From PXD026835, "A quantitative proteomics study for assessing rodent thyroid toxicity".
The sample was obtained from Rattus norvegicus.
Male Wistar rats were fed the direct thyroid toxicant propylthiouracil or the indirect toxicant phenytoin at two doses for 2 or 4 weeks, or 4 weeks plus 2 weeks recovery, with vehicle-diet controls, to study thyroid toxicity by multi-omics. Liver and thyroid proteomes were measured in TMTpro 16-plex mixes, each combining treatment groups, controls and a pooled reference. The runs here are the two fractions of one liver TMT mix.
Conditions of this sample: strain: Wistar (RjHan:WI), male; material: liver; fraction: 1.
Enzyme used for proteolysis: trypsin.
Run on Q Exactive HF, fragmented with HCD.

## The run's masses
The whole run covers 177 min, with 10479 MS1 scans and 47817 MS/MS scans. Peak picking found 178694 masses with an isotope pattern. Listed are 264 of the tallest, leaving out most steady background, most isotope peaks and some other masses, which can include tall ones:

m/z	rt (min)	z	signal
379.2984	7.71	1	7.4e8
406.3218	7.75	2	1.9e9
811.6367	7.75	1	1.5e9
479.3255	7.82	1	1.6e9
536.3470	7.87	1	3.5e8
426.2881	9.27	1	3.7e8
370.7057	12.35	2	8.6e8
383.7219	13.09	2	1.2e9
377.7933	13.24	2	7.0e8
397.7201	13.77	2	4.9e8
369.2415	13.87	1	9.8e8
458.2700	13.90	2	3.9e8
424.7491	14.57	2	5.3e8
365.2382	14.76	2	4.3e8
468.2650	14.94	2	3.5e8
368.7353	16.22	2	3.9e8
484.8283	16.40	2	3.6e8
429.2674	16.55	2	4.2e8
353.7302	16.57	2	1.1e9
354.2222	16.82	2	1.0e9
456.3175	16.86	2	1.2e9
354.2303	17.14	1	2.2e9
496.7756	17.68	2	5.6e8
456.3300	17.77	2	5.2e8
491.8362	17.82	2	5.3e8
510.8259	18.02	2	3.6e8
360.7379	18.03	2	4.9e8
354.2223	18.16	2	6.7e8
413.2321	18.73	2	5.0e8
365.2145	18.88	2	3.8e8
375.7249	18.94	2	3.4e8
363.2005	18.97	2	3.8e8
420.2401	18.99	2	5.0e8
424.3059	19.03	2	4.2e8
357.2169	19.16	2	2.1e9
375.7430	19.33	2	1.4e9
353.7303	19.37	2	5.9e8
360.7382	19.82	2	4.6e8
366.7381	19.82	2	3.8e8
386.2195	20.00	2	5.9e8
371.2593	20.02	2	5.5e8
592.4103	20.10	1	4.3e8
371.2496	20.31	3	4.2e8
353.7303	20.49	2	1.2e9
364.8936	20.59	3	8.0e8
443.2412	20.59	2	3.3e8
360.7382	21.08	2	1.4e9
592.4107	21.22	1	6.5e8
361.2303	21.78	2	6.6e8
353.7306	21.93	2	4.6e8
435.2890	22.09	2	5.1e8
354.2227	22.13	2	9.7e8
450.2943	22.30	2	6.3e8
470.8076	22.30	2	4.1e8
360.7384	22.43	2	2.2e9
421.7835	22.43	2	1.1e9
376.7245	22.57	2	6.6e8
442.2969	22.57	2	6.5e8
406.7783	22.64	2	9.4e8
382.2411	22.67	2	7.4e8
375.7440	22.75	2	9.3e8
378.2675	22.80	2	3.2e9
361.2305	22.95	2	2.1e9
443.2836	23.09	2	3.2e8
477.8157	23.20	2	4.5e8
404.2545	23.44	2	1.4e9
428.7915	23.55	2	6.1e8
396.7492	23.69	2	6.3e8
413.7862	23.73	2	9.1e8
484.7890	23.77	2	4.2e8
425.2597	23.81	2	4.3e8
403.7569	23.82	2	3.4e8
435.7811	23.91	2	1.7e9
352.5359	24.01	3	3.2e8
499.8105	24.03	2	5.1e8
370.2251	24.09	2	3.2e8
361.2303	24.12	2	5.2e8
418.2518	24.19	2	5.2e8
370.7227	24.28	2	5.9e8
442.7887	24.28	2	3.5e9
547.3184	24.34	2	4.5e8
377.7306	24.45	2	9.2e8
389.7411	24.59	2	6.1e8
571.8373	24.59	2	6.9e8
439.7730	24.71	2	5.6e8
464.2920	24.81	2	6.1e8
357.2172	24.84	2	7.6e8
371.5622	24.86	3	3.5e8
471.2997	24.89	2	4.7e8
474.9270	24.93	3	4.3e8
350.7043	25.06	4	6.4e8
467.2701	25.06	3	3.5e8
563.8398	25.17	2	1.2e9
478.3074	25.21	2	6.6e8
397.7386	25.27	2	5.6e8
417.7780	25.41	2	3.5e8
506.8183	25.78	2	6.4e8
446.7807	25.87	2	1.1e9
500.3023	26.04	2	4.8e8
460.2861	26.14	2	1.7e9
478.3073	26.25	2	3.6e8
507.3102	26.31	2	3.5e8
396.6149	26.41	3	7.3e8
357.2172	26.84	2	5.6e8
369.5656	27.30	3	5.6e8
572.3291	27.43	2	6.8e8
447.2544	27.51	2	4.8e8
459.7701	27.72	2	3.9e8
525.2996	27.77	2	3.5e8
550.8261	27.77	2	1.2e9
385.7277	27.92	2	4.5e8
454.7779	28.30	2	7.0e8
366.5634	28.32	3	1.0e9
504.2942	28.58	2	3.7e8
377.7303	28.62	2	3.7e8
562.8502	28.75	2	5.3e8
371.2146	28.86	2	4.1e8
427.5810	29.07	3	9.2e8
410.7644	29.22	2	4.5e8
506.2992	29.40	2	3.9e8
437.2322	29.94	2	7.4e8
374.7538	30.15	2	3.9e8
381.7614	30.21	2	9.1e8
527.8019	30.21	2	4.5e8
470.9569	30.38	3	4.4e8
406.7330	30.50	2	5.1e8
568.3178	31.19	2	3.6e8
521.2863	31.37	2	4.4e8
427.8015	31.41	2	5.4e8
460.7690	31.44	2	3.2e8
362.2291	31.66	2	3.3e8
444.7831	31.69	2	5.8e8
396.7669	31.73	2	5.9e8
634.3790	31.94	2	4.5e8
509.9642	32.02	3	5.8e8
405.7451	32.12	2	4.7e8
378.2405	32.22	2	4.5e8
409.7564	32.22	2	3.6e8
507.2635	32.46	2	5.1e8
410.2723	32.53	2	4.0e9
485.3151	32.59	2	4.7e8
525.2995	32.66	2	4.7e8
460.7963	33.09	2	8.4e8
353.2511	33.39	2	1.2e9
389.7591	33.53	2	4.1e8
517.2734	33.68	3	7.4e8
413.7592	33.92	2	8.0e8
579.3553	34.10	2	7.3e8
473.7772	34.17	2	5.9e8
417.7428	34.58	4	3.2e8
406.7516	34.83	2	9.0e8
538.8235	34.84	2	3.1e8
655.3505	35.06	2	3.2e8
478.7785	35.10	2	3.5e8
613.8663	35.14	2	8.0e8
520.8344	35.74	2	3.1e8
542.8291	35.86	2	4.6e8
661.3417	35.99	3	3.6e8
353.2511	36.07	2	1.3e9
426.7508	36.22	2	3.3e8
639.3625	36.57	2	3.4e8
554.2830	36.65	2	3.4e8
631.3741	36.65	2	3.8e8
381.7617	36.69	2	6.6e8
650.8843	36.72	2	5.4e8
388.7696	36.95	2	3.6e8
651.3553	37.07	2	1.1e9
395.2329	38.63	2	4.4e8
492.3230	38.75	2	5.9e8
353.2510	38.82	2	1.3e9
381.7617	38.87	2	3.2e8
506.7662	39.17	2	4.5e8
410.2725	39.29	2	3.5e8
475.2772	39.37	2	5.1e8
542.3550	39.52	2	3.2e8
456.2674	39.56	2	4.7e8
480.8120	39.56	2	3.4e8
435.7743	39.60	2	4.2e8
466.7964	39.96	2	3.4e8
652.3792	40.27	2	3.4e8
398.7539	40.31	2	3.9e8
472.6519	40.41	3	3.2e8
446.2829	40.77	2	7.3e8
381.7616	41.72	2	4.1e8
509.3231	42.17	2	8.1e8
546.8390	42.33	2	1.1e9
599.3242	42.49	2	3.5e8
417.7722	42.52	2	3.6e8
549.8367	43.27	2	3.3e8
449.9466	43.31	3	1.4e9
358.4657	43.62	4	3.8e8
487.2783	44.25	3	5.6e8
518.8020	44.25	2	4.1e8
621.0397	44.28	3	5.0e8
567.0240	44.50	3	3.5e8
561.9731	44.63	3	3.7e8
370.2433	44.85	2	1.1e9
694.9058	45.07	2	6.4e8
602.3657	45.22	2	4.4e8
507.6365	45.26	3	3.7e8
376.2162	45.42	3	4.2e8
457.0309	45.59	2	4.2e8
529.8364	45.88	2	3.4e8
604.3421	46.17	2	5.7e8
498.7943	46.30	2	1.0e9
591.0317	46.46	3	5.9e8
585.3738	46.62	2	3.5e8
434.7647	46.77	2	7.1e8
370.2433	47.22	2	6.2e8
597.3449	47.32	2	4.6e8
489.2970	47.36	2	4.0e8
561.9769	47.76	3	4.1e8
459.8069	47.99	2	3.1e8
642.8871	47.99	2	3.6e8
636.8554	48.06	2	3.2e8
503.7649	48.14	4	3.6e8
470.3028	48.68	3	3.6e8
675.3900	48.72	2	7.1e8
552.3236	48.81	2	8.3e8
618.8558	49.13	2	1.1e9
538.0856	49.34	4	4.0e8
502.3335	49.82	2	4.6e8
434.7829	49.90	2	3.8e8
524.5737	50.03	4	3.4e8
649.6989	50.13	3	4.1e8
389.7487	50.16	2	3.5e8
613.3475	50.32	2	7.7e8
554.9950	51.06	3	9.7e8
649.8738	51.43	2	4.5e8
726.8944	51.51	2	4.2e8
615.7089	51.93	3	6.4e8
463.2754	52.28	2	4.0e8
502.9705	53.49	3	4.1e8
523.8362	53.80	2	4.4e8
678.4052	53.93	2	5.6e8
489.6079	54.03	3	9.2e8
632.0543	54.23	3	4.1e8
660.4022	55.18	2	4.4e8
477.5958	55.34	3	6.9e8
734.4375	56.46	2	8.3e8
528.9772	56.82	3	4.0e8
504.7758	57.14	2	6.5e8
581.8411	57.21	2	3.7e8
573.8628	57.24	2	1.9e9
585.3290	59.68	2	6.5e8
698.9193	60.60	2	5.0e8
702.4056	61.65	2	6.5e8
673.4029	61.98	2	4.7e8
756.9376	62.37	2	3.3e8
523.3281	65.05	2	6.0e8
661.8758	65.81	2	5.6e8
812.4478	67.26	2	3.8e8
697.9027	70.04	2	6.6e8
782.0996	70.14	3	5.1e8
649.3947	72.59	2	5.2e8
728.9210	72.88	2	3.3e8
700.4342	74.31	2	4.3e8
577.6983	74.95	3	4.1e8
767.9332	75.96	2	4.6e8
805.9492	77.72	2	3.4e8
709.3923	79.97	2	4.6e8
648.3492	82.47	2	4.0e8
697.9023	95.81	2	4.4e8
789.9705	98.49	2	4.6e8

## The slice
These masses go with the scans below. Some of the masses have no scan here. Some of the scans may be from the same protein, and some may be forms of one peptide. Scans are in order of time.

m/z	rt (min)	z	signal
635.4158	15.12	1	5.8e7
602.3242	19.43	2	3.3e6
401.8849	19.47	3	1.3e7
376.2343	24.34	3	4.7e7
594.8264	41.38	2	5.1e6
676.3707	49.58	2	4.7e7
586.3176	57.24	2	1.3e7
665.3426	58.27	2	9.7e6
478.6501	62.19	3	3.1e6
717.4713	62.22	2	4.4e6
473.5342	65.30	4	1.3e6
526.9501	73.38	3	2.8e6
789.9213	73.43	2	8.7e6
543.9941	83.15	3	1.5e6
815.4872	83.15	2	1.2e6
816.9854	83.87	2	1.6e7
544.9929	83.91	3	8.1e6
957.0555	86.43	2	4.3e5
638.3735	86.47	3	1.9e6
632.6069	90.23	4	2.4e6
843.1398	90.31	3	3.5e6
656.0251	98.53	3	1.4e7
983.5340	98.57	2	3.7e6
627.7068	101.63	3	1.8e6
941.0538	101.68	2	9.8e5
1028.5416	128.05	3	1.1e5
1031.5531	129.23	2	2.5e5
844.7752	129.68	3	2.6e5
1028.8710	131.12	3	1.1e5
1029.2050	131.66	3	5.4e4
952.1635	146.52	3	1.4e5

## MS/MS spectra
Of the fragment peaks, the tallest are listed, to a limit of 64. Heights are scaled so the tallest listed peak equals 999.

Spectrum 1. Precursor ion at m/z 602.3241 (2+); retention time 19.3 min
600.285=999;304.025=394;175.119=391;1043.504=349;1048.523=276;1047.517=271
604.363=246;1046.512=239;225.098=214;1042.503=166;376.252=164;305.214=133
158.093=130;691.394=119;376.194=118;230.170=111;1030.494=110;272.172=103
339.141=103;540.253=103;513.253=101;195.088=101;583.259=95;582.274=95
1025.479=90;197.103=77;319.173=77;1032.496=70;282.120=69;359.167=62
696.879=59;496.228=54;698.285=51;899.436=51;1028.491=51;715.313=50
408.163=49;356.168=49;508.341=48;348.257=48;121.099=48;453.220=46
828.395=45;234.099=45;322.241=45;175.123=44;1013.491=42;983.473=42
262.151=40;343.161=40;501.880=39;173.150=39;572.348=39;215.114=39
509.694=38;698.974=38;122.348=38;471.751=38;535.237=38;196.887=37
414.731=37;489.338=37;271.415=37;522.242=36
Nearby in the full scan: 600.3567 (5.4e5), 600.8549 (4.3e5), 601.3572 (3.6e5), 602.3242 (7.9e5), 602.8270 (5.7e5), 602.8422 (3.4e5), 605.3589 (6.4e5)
Ion assignments: 175.119 y(1) | 262.151 y(2) | 319.173 y(3) | 376.194 y(4) | 513.253 y(5) | 600.285 y(6) | 715.313 y(7) | 828.395 y(8) | 376.252 b(1) | 489.338 b(2) | 604.363 b(3) | 691.394 b(4) | 414.731 b(5)^2+ | 471.751 b(7)^2+ | 158.093 y(1)-17 | 359.167 y(4)-17 | 496.228 y(5)-17 | 582.274 y(6)-18 | 583.259 y(6)-17 | 698.285 y(7)-17 | 348.257 a(1) | 195.088 internal HG | 197.103 internal SH-28 | 225.098 internal SH | 282.120 internal SHG | 339.141 internal SHGG | 305.214 intact tag
Top candidate: [+304.2071]-ALDSHGGSR
Est. probability: 99%
Source protein: Asialoglycoprotein receptor 2 (Asgr2, P08290)

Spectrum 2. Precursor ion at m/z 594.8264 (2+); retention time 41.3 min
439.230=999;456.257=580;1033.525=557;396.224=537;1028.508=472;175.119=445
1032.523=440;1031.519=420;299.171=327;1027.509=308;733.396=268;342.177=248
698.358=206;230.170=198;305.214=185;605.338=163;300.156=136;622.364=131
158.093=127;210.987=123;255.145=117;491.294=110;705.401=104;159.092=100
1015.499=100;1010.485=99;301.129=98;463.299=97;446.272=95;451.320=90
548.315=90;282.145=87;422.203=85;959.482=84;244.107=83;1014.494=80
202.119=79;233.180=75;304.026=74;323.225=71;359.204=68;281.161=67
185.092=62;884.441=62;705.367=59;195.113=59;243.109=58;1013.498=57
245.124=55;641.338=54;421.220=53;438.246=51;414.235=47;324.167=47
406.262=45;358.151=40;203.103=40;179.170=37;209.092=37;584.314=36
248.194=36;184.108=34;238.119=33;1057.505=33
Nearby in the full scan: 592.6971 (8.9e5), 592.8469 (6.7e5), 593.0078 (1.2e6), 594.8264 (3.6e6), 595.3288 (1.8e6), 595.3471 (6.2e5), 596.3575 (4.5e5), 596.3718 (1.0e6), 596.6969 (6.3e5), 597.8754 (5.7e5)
Ion assignments: 175.119 y(1) | 359.204 y(3) | 456.257 y(4) | 584.314 y(5) | 641.338 y(6) | 698.358 y(7) | 491.294 b(1) | 548.315 b(2) | 605.338 b(3) | 733.396 b(4) | 158.093 y(1)-17 | 245.124 y(2)-17 | 342.177 y(3)-17 | 438.246 y(4)-18 | 439.230 y(4)-17 | 463.299 a(1) | 705.401 a(4) | 243.109 internal GGQ | 282.145 internal PPS | 159.092 Imm-W | 305.214 intact tag
Top candidate: [+304.2071]-WGGQPPSR
Est. probability: 99%
Source protein: Asialoglycoprotein receptor 2 (Asgr2, P08290)

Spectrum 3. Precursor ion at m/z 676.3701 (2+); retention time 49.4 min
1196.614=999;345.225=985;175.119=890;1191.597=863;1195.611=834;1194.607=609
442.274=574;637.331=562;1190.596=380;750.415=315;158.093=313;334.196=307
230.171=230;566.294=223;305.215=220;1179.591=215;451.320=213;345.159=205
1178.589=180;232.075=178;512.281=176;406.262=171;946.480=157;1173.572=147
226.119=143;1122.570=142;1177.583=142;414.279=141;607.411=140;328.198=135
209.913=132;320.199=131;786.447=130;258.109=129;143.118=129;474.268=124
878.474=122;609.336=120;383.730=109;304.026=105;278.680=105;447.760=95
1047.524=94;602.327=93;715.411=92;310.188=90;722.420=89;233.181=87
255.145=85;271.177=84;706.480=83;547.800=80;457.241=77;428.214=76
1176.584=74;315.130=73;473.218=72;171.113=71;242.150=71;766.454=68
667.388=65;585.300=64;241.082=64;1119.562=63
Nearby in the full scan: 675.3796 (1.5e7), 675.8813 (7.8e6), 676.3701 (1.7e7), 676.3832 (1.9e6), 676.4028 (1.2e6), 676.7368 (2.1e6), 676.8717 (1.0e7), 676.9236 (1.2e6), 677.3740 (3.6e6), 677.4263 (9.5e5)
Ion assignments: 175.119 y(1) | 345.225 y(3) | 474.268 y(4) | 602.327 y(5) | 715.411 y(6) | 786.447 y(7) | 946.480 y(8) | 406.262 b(1) | 566.294 b(2) | 637.331 b(3) | 750.415 b(4) | 878.474 b(5) | 158.093 y(1)-17 | 271.177 y(2)-17 | 328.198 y(3)-17 | 457.241 y(4)-17 | 585.300 y(5)-17 | 609.336 a(3) | 722.420 a(4) | 315.130 internal QEG | 345.159 internal C[+57.0215]AL | 428.214 internal LQEG | 473.218 internal C[+57.0215]ALQ | 305.215 intact tag
Top candidate: [+304.2071]-TC[+57.0215]ALQEGLR
Est. probability: 99%
Source protein: Formimidoyltransferase-cyclodeaminase (Ftcd, O88618)

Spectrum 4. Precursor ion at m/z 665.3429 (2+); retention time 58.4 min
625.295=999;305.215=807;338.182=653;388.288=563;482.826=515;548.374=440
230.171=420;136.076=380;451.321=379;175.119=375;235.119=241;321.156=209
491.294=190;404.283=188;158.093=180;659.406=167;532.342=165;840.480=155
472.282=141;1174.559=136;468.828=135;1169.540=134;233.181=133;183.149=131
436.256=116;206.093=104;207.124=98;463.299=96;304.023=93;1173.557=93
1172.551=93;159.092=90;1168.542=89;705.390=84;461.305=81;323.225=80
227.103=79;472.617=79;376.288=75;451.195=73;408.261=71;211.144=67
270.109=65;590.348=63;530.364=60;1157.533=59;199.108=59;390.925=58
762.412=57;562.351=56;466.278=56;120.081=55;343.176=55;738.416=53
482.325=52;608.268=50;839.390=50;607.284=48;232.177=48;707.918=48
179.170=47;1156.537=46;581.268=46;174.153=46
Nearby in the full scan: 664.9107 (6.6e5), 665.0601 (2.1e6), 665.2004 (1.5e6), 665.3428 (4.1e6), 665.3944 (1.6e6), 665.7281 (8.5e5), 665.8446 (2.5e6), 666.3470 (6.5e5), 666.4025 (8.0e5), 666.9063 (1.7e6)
Ion assignments: 175.119 y(1) | 338.182 y(2) | 625.295 y(5) | 839.390 y(7) | 491.294 b(1) | 705.390 b(3) | 762.412 b(4) | 158.093 y(1)-17 | 321.156 y(2)-17 | 607.284 y(5)-18 | 608.268 y(5)-17 | 463.299 a(1) | 136.076 Imm-Y | 159.092 Imm-W | 305.215 intact tag
Top candidate: [+304.2071]-WVDGTEYR
Est. probability: 99%
Source protein: Asialoglycoprotein receptor 2 (Asgr2, P08290)

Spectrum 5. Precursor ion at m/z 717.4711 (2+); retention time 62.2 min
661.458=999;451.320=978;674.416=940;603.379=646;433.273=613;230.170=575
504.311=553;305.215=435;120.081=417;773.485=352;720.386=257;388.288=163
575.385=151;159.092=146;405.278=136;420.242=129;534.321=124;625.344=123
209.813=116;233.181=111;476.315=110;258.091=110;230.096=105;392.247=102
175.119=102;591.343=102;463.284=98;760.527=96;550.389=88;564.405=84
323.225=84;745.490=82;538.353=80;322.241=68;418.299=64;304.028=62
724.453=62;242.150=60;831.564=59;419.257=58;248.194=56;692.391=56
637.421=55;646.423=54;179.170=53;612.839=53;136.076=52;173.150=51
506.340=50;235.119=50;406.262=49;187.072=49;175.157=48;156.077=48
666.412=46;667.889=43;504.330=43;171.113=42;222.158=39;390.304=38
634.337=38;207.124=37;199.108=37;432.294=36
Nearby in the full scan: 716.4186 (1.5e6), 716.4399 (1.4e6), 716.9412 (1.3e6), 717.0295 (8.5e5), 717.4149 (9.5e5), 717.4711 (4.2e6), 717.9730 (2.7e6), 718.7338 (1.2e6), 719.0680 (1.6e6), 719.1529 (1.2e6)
Ion assignments: 451.320 y(1) | 564.405 y(2) | 661.458 y(3) | 760.527 y(4) | 831.564 y(5) | 433.273 b(1) | 504.311 b(2) | 603.379 b(3) | 674.416 b(4) | 773.485 b(5) | 405.278 a(1) | 476.315 a(2) | 575.385 a(3) | 646.423 a(4) | 745.490 a(5) | 171.113 internal AV | 242.150 internal AVA | 305.215 intact tag
Top candidate: [+304.2071]-QAVAVPLK[+304.2071]
Est. probability: 99%
Source protein: Formimidoyltransferase-cyclodeaminase (Ftcd, O88618)

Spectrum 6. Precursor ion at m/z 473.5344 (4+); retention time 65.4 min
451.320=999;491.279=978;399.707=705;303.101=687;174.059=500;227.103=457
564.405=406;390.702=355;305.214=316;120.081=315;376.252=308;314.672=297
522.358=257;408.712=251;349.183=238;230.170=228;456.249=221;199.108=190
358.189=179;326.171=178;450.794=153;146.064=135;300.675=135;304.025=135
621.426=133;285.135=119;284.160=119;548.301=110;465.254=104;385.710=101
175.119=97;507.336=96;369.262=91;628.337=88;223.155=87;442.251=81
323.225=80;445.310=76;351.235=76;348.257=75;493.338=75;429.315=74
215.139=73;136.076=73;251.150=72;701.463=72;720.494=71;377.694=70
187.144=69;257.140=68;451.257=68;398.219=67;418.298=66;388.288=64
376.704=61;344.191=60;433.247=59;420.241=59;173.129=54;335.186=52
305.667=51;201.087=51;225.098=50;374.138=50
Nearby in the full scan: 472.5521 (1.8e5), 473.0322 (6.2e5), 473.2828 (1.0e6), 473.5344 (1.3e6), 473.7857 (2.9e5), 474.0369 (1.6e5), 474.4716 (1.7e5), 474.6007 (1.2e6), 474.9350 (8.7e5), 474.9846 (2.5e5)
Ion assignments: 451.320 y(1) | 564.405 y(2) | 701.463 y(3) | 351.235 y(3)^2+ | 376.252 b(1) | 491.279 b(2) | 628.337 b(3) | 314.672 b(3)^2+ | 358.189 b(4)^2+ | 408.712 b(5)^2+ | 465.254 b(6)^2+ | 305.667 b(3)-18^2+ | 349.183 b(4)-18^2+ | 399.707 b(5)-18^2+ | 456.249 b(6)-18^2+ | 348.257 a(1) | 187.144 internal TL-28 | 215.139 internal TL | 223.155 internal HL-28 | 225.098 internal HS | 251.150 internal HL | 257.140 internal FH-28 | 285.135 internal FH | 398.219 internal LFH | 120.081 Imm-F | 305.214 intact tag
Top candidate: [+304.2071]-ADHSTLLFHLK[+304.2071] at M+1
Est. probability: 99%
Source protein: Asialoglycoprotein receptor 2 (Asgr2, P08290)

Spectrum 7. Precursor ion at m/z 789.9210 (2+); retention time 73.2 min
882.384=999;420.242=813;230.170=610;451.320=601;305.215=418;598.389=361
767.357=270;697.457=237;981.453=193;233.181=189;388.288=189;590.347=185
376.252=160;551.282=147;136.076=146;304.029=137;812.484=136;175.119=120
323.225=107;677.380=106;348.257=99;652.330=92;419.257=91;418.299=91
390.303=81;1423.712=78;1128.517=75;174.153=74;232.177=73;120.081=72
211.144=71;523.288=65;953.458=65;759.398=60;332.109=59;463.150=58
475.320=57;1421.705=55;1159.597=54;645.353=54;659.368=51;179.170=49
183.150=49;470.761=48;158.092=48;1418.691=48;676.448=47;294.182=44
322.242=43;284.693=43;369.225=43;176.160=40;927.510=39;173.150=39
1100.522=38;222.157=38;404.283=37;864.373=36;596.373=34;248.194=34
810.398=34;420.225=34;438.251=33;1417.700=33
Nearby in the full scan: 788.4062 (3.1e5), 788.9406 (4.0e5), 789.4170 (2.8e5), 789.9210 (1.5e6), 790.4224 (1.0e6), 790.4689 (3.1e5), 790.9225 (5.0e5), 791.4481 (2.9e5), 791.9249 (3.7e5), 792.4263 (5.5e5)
Ion assignments: 451.320 y(1) | 598.389 y(2) | 697.457 y(3) | 812.484 y(4) | 927.510 y(5) | 1159.597 y(7) | 420.242 b(1) | 551.282 b(2) | 652.330 b(3) | 767.357 b(4) | 882.384 b(5) | 981.453 b(6) | 1128.517 b(7) | 864.373 b(5)-18 | 523.288 a(2) | 953.458 a(6) | 1100.522 a(7) | 332.109 internal TDD | 463.150 internal MTDD | 120.081 Imm-F | 305.215 intact tag
Top candidate: [+304.2071]-DMTDDVFK[+304.2071]
Est. probability: 99%
Source protein: Formimidoyltransferase-cyclodeaminase (Ftcd, O88618)

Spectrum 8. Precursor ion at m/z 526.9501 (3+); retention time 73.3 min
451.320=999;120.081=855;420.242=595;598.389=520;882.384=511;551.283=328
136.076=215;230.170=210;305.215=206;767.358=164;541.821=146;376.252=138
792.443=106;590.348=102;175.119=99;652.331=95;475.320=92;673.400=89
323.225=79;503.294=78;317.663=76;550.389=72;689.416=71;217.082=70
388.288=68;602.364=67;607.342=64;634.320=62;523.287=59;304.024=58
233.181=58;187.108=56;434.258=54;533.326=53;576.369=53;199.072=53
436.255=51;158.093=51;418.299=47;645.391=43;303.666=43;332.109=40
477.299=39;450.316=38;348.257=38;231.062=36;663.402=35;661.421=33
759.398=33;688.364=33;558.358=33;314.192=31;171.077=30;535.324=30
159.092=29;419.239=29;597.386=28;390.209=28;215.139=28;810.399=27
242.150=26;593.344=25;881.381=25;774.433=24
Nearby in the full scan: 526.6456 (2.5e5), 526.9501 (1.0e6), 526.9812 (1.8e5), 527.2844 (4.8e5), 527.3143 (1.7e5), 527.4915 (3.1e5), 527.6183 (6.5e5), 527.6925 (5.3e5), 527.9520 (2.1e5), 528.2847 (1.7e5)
The same neutral mass as scan 7, in a different charge state and at about the same time. Shared peaks include that scan's b(1), b(2), b(3), b(4), b(5), y(1) and y(2).
Ion assignments: 451.320 y(1) | 598.389 y(2) | 420.242 b(1) | 551.283 b(2) | 652.331 b(3) | 767.358 b(4) | 882.384 b(5) | 634.320 b(3)-18 | 523.287 a(2) | 199.072 internal TD-18 | 217.082 internal TD | 231.062 internal DD | 332.109 internal TDD | 120.081 Imm-F | 305.215 intact tag
Top candidate: [+304.2071]-DMTDDVFK[+304.2071]
Est. probability: 99%
Source protein: Formimidoyltransferase-cyclodeaminase (Ftcd, O88618)
Probable co-eluting peptide: [+304.2071]-AVTSEIAVLQSR, 3+, precursor 526.65. Ions: 175.119 y(1) | 390.209 y(3) | 475.320 b(2) | 503.294 y(4) | 576.369 b(3) | 602.364 y(5) | 663.402 b(4) | 673.400 y(6) | 792.443 b(5)

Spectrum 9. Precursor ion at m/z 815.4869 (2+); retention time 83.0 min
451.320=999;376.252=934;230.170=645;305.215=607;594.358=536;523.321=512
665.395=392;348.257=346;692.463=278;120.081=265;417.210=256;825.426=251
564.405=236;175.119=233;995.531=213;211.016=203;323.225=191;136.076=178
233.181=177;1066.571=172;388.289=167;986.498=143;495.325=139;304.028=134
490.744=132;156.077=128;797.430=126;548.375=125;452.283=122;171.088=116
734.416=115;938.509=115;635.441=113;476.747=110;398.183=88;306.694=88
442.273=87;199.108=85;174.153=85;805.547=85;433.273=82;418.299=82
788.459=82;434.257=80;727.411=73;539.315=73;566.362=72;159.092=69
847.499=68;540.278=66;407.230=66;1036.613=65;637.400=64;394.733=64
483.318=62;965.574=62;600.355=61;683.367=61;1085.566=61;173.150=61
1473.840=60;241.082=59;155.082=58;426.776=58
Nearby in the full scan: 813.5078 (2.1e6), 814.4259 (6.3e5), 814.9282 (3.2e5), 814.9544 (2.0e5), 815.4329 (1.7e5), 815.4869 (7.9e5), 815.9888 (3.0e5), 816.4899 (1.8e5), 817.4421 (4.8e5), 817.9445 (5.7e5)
Ion assignments: 451.320 y(1) | 564.405 y(2) | 635.441 y(3) | 692.463 y(4) | 805.547 y(5) | 965.574 y(6) | 1036.613 y(7) | 376.252 b(1) | 523.321 b(2) | 594.358 b(3) | 665.395 b(4) | 825.426 b(5) | 938.509 b(6) | 995.531 b(7) | 1066.571 b(8) | 348.257 a(1) | 495.325 a(2) | 566.362 a(3) | 637.400 a(4) | 797.430 a(5) | 120.081 Imm-F | 305.215 intact tag
Top candidate: [+304.2071]-AFAAC[+57.0215]LGAIK[+304.2071]
Est. probability: 99%
Source protein: Formimidoyltransferase-cyclodeaminase (Ftcd, O88618)

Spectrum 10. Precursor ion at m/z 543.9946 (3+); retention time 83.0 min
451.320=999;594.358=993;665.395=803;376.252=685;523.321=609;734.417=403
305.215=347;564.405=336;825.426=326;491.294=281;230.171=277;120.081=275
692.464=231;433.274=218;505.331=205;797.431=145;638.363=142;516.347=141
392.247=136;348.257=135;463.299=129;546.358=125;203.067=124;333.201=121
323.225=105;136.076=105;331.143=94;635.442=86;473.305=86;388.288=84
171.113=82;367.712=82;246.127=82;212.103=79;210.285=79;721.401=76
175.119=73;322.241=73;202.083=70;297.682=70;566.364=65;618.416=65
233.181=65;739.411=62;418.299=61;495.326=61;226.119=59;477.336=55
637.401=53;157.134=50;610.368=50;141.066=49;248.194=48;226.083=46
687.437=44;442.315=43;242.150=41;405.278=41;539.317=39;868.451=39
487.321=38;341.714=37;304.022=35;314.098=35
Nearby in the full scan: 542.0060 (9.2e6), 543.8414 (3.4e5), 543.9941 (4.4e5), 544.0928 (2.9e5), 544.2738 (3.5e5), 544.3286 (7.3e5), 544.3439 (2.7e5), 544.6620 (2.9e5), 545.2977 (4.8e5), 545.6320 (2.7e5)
Same neutral mass as scan 9, in a different charge state and at about the same time. Recurring here: scan 9's b(2), b(3), b(4), b(5), y(1), y(2), y(3) and y(4).
Ion assignments: 451.320 y(1) | 564.405 y(2) | 635.442 y(3) | 692.464 y(4) | 376.252 b(1) | 523.321 b(2) | 594.358 b(3) | 665.395 b(4) | 825.426 b(5) | 618.416 y(3)-17 | 348.257 a(1) | 495.326 a(2) | 566.364 a(3) | 637.401 a(4) | 797.431 a(5) | 171.113 internal LG | 242.150 internal LGA | 331.143 internal C[+57.0215]LG | 120.081 Imm-F | 305.215 intact tag
Top candidate: [+304.2071]-AFAAC[+57.0215]LGAIK[+304.2071]
Est. probability: 99%
Source protein: Formimidoyltransferase-cyclodeaminase (Ftcd, O88618)

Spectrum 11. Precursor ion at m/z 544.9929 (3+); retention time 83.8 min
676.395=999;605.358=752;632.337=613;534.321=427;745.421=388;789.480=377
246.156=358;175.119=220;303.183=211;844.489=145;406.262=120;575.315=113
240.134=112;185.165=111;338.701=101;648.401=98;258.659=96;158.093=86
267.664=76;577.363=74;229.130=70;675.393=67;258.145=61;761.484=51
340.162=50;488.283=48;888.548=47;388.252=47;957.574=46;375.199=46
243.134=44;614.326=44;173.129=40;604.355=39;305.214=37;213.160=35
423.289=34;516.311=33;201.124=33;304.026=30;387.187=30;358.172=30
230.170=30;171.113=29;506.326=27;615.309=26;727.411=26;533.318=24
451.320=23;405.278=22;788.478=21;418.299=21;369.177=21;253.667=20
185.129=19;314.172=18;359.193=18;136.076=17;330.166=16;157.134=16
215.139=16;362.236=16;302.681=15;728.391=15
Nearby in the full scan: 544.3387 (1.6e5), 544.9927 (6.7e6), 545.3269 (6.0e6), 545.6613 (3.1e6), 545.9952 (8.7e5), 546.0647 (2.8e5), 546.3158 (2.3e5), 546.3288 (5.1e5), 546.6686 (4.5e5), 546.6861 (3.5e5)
Ion assignments: 175.119 y(1) | 246.156 y(2) | 375.199 y(3) | 488.283 y(4) | 575.315 y(5) | 632.337 y(6) | 745.421 y(7) | 844.489 y(8) | 957.574 y(9) | 406.262 b(1) | 534.321 b(2) | 605.358 b(3) | 676.395 b(4) | 789.480 b(5) | 888.548 b(6) | 158.093 y(1)-17 | 229.130 y(2)-17 | 358.172 y(3)-17 | 614.326 y(6)-18 | 615.309 y(6)-17 | 727.411 y(7)-18 | 728.391 y(7)-17 | 516.311 b(2)-18 | 506.326 a(2) | 577.363 a(3) | 648.401 a(4) | 761.484 a(5) | 157.134 internal AL-28 | 171.113 internal LG | 173.129 internal SL-28 | 185.129 internal AL | 185.165 internal LV-28 | 201.124 internal SL | 213.160 internal LV | 215.139 internal LE-28 | 240.134 internal LGS-18 | 243.134 internal LE | 258.145 internal LGS | 314.172 internal LEA | 330.166 internal SLE | 387.187 internal GSLE | 305.214 intact tag
Top candidate: [+304.2071]-TQAALVLGSLEAR
Est. probability: 99%
Source protein: Formimidoyltransferase-cyclodeaminase (Ftcd, O88618)

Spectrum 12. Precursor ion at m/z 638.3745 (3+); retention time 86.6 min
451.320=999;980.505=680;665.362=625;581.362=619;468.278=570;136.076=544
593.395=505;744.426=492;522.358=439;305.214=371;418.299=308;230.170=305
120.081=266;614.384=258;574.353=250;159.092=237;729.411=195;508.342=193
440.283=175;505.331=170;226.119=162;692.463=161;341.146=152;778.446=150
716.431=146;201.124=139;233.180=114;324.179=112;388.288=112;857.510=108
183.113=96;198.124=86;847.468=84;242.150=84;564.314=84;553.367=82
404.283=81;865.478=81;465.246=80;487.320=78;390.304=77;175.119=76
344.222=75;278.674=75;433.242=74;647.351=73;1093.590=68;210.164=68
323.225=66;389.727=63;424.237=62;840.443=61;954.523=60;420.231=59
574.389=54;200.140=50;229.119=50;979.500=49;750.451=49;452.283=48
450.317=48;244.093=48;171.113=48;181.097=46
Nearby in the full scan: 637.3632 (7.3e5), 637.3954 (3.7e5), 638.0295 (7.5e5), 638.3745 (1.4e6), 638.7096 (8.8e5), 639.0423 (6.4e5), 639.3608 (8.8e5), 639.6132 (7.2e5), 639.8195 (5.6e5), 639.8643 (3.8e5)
Ion assignments: 451.320 y(1) | 522.358 y(2) | 593.395 y(3) | 692.463 y(4) | 418.299 b(1) | 505.331 b(2) | 665.362 b(3) | 778.446 b(4) | 865.478 b(5) | 980.505 b(6) | 1093.590 b(7) | 487.320 b(2)-18 | 647.351 b(3)-18 | 847.468 b(5)-18 | 390.304 a(1) | 750.451 a(4) | 242.150 internal VAA | 305.214 intact tag
Top candidate: [+304.2071]-LSC[+57.0215]LSDLQVAAK[+304.2071]
Est. probability: 99%
Source protein: Formimidoyltransferase-cyclodeaminase (Ftcd, O88618)

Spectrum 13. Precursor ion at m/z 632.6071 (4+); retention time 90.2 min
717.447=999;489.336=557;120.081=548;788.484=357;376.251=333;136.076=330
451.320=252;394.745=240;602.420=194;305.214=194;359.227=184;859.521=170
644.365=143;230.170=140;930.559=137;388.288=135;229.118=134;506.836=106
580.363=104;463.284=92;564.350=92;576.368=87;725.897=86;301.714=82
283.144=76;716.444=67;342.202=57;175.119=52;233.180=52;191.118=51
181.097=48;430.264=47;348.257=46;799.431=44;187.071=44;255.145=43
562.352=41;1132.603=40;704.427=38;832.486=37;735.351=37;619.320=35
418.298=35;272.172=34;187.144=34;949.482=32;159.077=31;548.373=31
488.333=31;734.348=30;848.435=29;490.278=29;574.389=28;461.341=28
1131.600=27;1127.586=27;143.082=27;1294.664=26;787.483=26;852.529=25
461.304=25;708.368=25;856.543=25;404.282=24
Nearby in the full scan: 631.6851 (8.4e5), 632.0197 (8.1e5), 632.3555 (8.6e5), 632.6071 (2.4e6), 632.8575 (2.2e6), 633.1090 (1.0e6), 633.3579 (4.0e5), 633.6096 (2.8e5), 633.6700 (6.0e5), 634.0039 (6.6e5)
Ion assignments: 451.320 y(1) | 580.363 y(2) | 506.836 y(3)^2+ | 564.350 y(4)^2+ | 644.365 y(5)^2+ | 725.897 y(6)^2+ | 799.431 y(7)^2+ | 376.251 b(1) | 489.336 b(2) | 602.420 b(3) | 717.447 b(4) | 788.484 b(5) | 859.521 b(6) | 930.559 b(7) | 562.352 y(2)-18 | 348.257 a(1) | 461.341 a(2) | 143.082 internal AA | 159.077 internal DA-28 | 187.071 internal DA | 229.118 internal LD | 342.202 internal LLD | 708.368 internal C[+57.0215]DK[+304.2071] | 120.081 Imm-F | 136.076 Imm-Y | 305.214 intact tag
Top candidate: [+304.2071]-ALLDAAAFYC[+57.0215]DK[+304.2071]EK[+304.2071]
Est. probability: 99%
Source protein: Formimidoyltransferase-cyclodeaminase (Ftcd, O88618)

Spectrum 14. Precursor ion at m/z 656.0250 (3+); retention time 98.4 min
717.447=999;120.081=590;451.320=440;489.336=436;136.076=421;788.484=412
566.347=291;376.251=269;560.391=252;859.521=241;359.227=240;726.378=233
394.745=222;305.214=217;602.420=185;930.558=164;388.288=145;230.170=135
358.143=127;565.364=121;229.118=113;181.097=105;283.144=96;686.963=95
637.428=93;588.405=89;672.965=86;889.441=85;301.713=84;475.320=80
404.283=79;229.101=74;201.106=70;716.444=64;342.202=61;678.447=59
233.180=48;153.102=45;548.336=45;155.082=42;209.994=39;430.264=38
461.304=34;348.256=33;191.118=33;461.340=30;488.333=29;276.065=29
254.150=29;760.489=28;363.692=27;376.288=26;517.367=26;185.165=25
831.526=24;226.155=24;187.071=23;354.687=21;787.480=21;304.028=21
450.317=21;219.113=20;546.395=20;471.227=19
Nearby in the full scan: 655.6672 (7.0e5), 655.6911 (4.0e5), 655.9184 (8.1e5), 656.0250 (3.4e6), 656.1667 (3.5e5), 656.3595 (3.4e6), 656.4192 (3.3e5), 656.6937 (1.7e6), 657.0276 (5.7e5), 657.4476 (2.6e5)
Compared with scan 13, this peptide measures about 561.35 Da lighter. Recurring here: scan 13's b(1), b(2), b(3), b(4), b(5), b(6), b(7) and y(1). Shifted by that mass, divided by the ion's charge: scan 13's y(5)^2+ to 363.692 (y(3)^2+ here).
Ion assignments: 451.320 y(1) | 566.347 y(2) | 726.378 y(3) | 363.692 y(3)^2+ | 889.441 y(4) | 376.251 b(1) | 489.336 b(2) | 602.420 b(3) | 717.447 b(4) | 788.484 b(5) | 859.521 b(6) | 930.558 b(7) | 548.336 y(2)-18 | 354.687 y(3)-18^2+ | 348.256 a(1) | 461.340 a(2) | 760.489 a(5) | 831.526 a(6) | 187.071 internal DA | 191.118 internal AF-28 | 219.113 internal AF | 229.118 internal LD | 276.065 internal C[+57.0215]D | 342.202 internal LLD | 120.081 Imm-F | 136.076 Imm-Y | 305.214 intact tag
Top candidate: [+304.2071]-ALLDAAAFYC[+57.0215]DK[+304.2071]
Est. probability: 99%
Source protein: Formimidoyltransferase-cyclodeaminase (Ftcd, O88618)

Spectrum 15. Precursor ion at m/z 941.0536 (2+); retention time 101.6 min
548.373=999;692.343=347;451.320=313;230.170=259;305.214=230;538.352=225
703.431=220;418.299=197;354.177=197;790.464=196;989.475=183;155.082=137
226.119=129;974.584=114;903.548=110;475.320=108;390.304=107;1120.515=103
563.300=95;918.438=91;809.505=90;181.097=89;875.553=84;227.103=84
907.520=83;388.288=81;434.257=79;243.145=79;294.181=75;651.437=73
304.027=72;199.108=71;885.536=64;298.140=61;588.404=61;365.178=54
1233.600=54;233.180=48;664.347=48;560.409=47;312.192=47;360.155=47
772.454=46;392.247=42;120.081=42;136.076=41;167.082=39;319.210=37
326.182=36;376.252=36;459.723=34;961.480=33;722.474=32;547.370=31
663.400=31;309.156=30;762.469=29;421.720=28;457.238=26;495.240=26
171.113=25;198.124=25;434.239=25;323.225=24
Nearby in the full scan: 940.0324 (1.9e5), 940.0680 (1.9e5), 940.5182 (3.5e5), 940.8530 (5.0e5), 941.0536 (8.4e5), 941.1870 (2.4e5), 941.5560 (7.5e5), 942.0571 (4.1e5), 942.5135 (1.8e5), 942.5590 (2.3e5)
Ion assignments: 451.320 y(1) | 548.373 y(2) | 663.400 y(3) | 907.520 y(5) | 418.299 b(1) | 475.320 b(2) | 588.404 b(3) | 703.431 b(4) | 790.464 b(5) | 903.548 b(6) | 974.584 b(7) | 772.454 b(5)-18 | 885.536 b(6)-18 | 390.304 a(1) | 560.409 a(3) | 762.469 a(5) | 875.553 a(6) | 171.113 internal GL | 360.155 internal PFD | 120.081 Imm-F | 305.214 intact tag
Top candidate: [+304.2071]-LGLDSLAPFDPK[+304.2071]
Est. probability: 99%
Source protein: Formimidoyltransferase-cyclodeaminase (Ftcd, O88618)

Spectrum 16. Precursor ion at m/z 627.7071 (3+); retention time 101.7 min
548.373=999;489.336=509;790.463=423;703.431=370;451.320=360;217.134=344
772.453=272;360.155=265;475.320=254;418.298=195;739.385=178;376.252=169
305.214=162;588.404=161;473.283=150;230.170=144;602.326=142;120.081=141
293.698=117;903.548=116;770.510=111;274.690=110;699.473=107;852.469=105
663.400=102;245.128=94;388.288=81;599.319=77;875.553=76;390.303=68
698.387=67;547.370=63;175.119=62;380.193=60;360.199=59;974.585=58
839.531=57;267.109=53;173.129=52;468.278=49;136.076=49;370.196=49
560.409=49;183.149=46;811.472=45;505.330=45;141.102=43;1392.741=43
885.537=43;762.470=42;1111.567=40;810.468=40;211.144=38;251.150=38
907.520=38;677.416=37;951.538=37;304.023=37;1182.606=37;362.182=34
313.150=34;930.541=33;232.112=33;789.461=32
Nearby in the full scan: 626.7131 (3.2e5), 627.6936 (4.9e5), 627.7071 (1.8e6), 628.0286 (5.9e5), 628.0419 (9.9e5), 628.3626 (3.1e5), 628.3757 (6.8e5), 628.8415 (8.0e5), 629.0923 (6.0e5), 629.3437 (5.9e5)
The same neutral mass as scan 15, at another charge and at about the same time. Recurring here: scan 15's b(4), b(5), b(6), b(7), y(1), y(2), y(3) and y(5).
Ion assignments: 451.320 y(1) | 548.373 y(2) | 274.690 y(2)^2+ | 663.400 y(3) | 810.468 y(4) | 907.520 y(5) | 418.298 b(1) | 475.320 b(2) | 588.404 b(3) | 703.431 b(4) | 790.463 b(5) | 903.548 b(6) | 974.585 b(7) | 772.453 b(5)-18 | 885.537 b(6)-18 | 390.303 a(1) | 560.409 a(3) | 762.470 a(5) | 875.553 a(6) | 217.134 internal PF-28 | 245.128 internal PF | 360.155 internal PFD | 120.081 Imm-F | 305.214 intact tag
Top candidate: [+304.2071]-LGLDSLAPFDPK[+304.2071]
Est. probability: 99%
Source protein: Formimidoyltransferase-cyclodeaminase (Ftcd, O88618)
Probable co-eluting peptide: [+304.2071]-ALPLAC[+57.0215]VLHELGAGR, 3+, precursor 627.69. Ions: 175.119 y(1) | 360.199 y(4) | 473.283 y(5) | 489.336 b(2) | 602.326 y(6) | 699.473 b(4) | 739.385 y(7) | 770.510 b(5) | 852.469 y(8) | 930.541 b(6) | 951.538 y(9) | 1111.567 y(10) | 1182.606 y(11) | 1392.741 y(13)

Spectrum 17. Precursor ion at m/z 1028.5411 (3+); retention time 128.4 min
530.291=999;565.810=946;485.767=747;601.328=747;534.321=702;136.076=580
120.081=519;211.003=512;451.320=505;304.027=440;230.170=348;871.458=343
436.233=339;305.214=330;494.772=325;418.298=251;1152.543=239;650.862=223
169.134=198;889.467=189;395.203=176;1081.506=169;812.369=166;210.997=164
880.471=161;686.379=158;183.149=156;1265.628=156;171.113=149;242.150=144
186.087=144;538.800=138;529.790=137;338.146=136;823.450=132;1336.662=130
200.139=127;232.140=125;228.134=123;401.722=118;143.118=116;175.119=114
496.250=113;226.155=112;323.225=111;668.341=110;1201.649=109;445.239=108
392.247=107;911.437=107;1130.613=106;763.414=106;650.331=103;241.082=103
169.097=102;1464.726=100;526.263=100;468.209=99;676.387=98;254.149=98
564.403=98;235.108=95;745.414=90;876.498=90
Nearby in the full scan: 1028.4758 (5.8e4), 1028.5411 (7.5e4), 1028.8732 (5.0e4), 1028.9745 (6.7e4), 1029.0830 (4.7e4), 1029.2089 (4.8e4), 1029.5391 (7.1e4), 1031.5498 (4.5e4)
Ion assignments: 175.119 y(1) | 232.140 y(2) | 395.203 y(3) | 496.250 y(4) | 812.369 y(7) | 911.437 y(8) | 392.247 b(1) | 534.321 b(3) | 745.414 b(6) | 889.467 b(8) | 1130.613 b(11) | 1201.649 b(12) | 1081.506 y(10)-64 | 1152.543 y(11)-64 | 1265.628 y(12)-64 | 1336.662 y(13)-64 | 1464.726 y(15)-64 | 871.458 b(8)-18 | 242.150 internal VAA | 136.076 Imm-Y | 305.214 intact tag
Top candidate: [+304.2071]-SAAPGGGSVAAAVAALGAALASM[+15.9949]VGQMTYGR
Est. probability: 90%
Source protein: Formimidoyltransferase-cyclodeaminase (Ftcd, O88618)

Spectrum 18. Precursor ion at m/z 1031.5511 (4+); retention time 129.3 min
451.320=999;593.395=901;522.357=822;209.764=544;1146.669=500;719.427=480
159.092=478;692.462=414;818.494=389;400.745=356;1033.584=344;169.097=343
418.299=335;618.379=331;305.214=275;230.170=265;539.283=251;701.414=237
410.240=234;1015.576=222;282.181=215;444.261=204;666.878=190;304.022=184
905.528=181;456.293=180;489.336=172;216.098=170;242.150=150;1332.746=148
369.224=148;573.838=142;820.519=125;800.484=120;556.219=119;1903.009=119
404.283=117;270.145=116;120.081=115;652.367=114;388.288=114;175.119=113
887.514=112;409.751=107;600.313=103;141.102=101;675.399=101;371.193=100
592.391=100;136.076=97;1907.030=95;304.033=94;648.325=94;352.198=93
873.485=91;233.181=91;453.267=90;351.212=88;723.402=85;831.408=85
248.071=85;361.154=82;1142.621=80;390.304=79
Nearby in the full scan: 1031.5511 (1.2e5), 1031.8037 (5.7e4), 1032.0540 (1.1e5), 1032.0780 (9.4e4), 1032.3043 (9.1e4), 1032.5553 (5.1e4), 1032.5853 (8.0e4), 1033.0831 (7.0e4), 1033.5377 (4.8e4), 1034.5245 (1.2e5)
Ion assignments: 451.320 y(1) | 522.357 y(2) | 593.395 y(3) | 692.462 y(4) | 820.519 y(5) | 418.299 b(1) | 489.336 b(2) | 618.379 b(3) | 719.427 b(4) | 818.494 b(5) | 905.528 b(6) | 1033.584 b(7) | 1146.669 b(8) | 1332.746 b(9) | 701.414 b(4)-18 | 800.484 b(5)-18 | 887.514 b(6)-18 | 1015.576 b(7)-18 | 390.304 a(1) | 141.102 internal PA-28 | 169.097 internal PA | 216.098 internal SQ | 242.150 internal QL | 248.071 internal SC[+57.0215] | 282.181 internal PAL | 361.154 internal LSC[+57.0215] | 371.193 internal LQE | 410.240 internal PALQ | 539.283 internal PALQE | 652.367 internal PALQEL | 159.092 Imm-W | 305.214 intact tag
Top candidate: [+304.2071]-LAETVSQLWPALQELAQC[+57.0215]GNLSC[+57.0215]LSDLQVAAK[+304.2071] at M+1
Est. probability: 60%
Alternatives: [+304.2071]-LAETVSQLWPALQELAQC[+57.0215]GN[+0.9840]LSC[+57.0215]LSDLQVAAK[+304.2071] (confidence 20%); [+304.2071]-LAETVSQLWPALQ[+0.9840]ELAQC[+57.0215]GNLSC[+57.0215]LSDLQVAAK[+304.2071] (confidence 5%); something else (confidence 15%)
A deamidated peptide is hard to tell from a heavier isotope of the unmodified one.
Source protein: Formimidoyltransferase-cyclodeaminase (Ftcd, O88618)

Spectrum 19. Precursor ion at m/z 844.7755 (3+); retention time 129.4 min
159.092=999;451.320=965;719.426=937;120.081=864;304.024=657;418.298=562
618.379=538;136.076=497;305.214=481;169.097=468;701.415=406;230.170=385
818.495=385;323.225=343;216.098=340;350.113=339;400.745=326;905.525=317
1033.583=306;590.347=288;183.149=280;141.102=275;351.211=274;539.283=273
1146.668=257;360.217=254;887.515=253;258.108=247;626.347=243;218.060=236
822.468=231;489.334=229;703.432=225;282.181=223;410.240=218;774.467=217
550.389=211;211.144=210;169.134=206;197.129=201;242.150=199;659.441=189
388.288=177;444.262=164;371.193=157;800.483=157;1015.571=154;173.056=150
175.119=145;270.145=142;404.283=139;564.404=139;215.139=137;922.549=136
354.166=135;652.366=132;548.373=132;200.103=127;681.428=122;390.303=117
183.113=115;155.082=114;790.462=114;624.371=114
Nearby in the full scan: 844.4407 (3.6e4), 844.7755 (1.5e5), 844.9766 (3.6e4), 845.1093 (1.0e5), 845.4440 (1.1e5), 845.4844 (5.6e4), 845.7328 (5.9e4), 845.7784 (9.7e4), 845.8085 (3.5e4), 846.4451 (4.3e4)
Ion assignments: 350.113 y(3) | 418.298 b(1) | 489.334 b(2) | 618.379 b(3) | 719.426 b(4) | 818.495 b(5) | 905.525 b(6) | 1033.583 b(7) | 1146.668 b(8) | 173.056 y(2)-17 | 701.415 b(4)-18 | 800.483 b(5)-18 | 887.515 b(6)-18 | 1015.571 b(7)-18 | 390.303 a(1) | 282.181 internal PAL | 371.193 internal LQE | 410.240 internal PALQ | 539.283 internal PALQE | 652.366 internal PALQEL | 159.092 Imm-W | 305.214 intact tag
Top candidate: [+304.2071]-LAETVSQLWPALQELAQC[+57.0215]GN
Est. probability: 90%
Source protein: Formimidoyltransferase-cyclodeaminase (Ftcd, O88618)

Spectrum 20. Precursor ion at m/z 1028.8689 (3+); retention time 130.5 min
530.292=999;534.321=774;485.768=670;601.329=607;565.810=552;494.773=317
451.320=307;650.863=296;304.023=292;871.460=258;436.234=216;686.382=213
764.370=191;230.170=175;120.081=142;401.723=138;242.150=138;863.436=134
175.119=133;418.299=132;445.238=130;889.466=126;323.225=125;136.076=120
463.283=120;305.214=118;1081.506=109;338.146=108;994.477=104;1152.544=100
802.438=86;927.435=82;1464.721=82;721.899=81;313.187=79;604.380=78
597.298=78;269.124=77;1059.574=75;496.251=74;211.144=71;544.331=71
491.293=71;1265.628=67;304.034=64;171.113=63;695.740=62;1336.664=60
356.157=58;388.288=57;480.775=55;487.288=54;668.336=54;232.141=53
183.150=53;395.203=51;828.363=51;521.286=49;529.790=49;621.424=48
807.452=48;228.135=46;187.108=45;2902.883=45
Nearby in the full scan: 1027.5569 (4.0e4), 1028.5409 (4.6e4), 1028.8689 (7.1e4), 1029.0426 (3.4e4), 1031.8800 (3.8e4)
Ion assignments: 175.119 y(1) | 232.141 y(2) | 395.203 y(3) | 496.251 y(4) | 828.363 y(7) | 927.435 y(8) | 463.283 b(2) | 534.321 b(3) | 802.438 b(7) | 889.466 b(8) | 1059.574 b(10) | 764.370 y(7)-64 | 863.436 y(8)-64 | 994.477 y(9)-64 | 1081.506 y(10)-64 | 1152.544 y(11)-64 | 1265.628 y(12)-64 | 1336.664 y(13)-64 | 1464.721 y(15)-64 | 871.460 b(8)-18 | 242.150 internal VAA | 269.124 internal PGGG | 313.187 internal VAAA | 356.157 internal PGGGS | 136.076 Imm-Y | 305.214 intact tag
Top candidate: [+304.2071]-SAAPGGGSVAAAVAALGAALASMVGQM[+15.9949]TYGR at M+1
Est. probability: 90%
Source protein: Formimidoyltransferase-cyclodeaminase (Ftcd, O88618)

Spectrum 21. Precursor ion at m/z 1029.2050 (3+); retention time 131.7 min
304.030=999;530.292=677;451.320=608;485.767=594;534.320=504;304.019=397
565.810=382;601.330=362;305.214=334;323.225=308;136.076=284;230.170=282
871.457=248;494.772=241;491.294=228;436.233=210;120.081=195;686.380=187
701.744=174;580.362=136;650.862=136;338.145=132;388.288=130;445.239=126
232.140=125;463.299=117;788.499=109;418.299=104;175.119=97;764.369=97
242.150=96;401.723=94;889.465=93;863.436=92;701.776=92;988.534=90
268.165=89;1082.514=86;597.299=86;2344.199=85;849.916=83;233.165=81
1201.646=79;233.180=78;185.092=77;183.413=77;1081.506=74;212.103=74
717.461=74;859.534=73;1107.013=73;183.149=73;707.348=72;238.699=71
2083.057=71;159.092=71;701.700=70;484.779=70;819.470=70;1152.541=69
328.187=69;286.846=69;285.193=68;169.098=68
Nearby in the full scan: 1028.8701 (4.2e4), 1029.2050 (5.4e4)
Ion assignments: 175.119 y(1) | 232.140 y(2) | 534.320 b(3) | 889.465 b(8) | 988.534 b(9) | 1201.646 b(12) | 1081.506 y(10)-64 | 1152.541 y(11)-64 | 871.457 b(8)-18 | 136.076 Imm-Y | 305.214 intact tag | 1082.514 y(10)-64 iso1
Top candidate: [+304.2071]-SAAPGGGSVAAAVAALGAALASM[+15.9949]VGQMTYGR at M+2
Est. probability: 30%
Alternatives: [+304.2071]-SAAPGGGSVAAAVAALGAALASMVGQM[+15.9949]TYGR at M+2 (confidence 25%); something else (confidence 45%)
The fragments leave the site open.
Source protein: Formimidoyltransferase-cyclodeaminase (Ftcd, O88618), if the peptide is right

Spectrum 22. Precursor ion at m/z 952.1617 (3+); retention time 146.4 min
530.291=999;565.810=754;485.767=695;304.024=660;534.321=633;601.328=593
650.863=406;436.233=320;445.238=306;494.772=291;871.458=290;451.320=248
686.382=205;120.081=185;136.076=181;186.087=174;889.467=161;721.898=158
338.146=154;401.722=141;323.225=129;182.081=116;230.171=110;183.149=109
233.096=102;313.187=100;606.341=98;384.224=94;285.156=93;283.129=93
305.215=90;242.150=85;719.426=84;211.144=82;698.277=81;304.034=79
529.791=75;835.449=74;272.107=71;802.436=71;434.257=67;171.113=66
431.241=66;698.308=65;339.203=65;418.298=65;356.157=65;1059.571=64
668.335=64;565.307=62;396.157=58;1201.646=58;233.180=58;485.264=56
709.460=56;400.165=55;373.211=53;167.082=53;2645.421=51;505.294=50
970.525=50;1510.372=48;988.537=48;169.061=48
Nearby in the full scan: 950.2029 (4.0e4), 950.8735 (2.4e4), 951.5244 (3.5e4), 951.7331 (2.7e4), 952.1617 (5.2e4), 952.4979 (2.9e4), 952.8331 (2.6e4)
Against scan 17, the neutral mass is about 229.14 Da lighter. Recurring here: that scan's b(3), b(8) and b(12).
Ion assignments: 182.081 y(1) | 283.129 y(2) | 698.308 y(6) | 534.321 b(3) | 802.436 b(7) | 889.467 b(8) | 988.537 b(9) | 1059.571 b(10) | 1201.646 b(12) | 396.157 y(3)-18 | 871.458 b(8)-18 | 970.525 b(9)-18 | 136.076 Imm-Y | 305.215 intact tag
Top candidate: [+304.2071]-SAAPGGGSVAAAVAALGAALASMVGQMTY
Est. probability: 90%
Source protein: Formimidoyltransferase-cyclodeaminase (Ftcd, O88618)

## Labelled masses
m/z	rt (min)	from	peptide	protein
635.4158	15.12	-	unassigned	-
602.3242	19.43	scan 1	[+304.2071]-ALDSHGGSR	Asgr2
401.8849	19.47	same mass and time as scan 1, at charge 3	[+304.2071]-ALDSHGGSR	Asgr2
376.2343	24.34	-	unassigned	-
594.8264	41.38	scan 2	[+304.2071]-WGGQPPSR	Asgr2
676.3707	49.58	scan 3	[+304.2071]-TC[+57.0215]ALQEGLR	Ftcd
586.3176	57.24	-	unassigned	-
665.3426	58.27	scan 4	[+304.2071]-WVDGTEYR	Asgr2
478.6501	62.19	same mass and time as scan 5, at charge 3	[+304.2071]-QAVAVPLK[+304.2071]	Ftcd
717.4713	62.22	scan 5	[+304.2071]-QAVAVPLK[+304.2071]	Ftcd
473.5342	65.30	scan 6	[+304.2071]-ADHSTLLFHLK[+304.2071] at M+1	Asgr2
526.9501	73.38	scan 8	[+304.2071]-DMTDDVFK[+304.2071]	Ftcd
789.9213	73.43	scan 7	[+304.2071]-DMTDDVFK[+304.2071]	Ftcd
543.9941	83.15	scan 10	[+304.2071]-AFAAC[+57.0215]LGAIK[+304.2071]	Ftcd
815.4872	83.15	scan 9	[+304.2071]-AFAAC[+57.0215]LGAIK[+304.2071]	Ftcd
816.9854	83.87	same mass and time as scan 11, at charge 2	[+304.2071]-TQAALVLGSLEAR	Ftcd
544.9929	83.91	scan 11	[+304.2071]-TQAALVLGSLEAR	Ftcd
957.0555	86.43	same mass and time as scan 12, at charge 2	[+304.2071]-LSC[+57.0215]LSDLQVAAK[+304.2071]	Ftcd
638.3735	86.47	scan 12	[+304.2071]-LSC[+57.0215]LSDLQVAAK[+304.2071]	Ftcd
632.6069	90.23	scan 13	[+304.2071]-ALLDAAAFYC[+57.0215]DK[+304.2071]EK[+304.2071]	Ftcd
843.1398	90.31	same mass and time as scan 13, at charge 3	[+304.2071]-ALLDAAAFYC[+57.0215]DK[+304.2071]EK[+304.2071]	Ftcd
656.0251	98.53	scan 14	[+304.2071]-ALLDAAAFYC[+57.0215]DK[+304.2071]	Ftcd
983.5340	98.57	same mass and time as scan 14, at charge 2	[+304.2071]-ALLDAAAFYC[+57.0215]DK[+304.2071]	Ftcd
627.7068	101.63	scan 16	[+304.2071]-LGLDSLAPFDPK[+304.2071]	Ftcd
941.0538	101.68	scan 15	[+304.2071]-LGLDSLAPFDPK[+304.2071]	Ftcd
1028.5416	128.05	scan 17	[+304.2071]-SAAPGGGSVAAAVAALGAALASM[+15.9949]VGQMTYGR	Ftcd
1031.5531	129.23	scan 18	[+304.2071]-LAETVSQLWPALQELAQC[+57.0215]GNLSC[+57.0215]LSDLQVAAK[+304.2071] at M+1 (uncertain)	Ftcd
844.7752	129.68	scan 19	[+304.2071]-LAETVSQLWPALQELAQC[+57.0215]GN	Ftcd
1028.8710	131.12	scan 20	[+304.2071]-SAAPGGGSVAAAVAALGAALASMVGQM[+15.9949]TYGR at M+1	Ftcd
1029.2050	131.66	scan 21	[+304.2071]-SAAPGGGSVAAAVAALGAALASM[+15.9949]VGQMTYGR at M+2 (only a guess)	Ftcd, if the peptide is right
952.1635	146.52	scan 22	[+304.2071]-SAAPGGGSVAAAVAALGAALASMVGQMTY	Ftcd

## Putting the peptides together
- Scans 1, 2, 4 and 6: 4 peptides of Asialoglycoprotein receptor 2 (Asgr2, P08290). These scans cover residues 40-47, 108-116, 136-146 and 239-246 of its 301 residues.
- Scans 3, 5, 7, 8, 9, 10, 11, 12, 13, 14, 15, 16, 17, 18, 19, 20 and 22: 13 peptides of Formimidoyltransferase-cyclodeaminase (Ftcd, O88618). These scans cover residues 277-290, 307-318, 351-381, 415-424, 437-485, 504-511 and 527-539 of its 541 residues. Scan 21 may belong here too.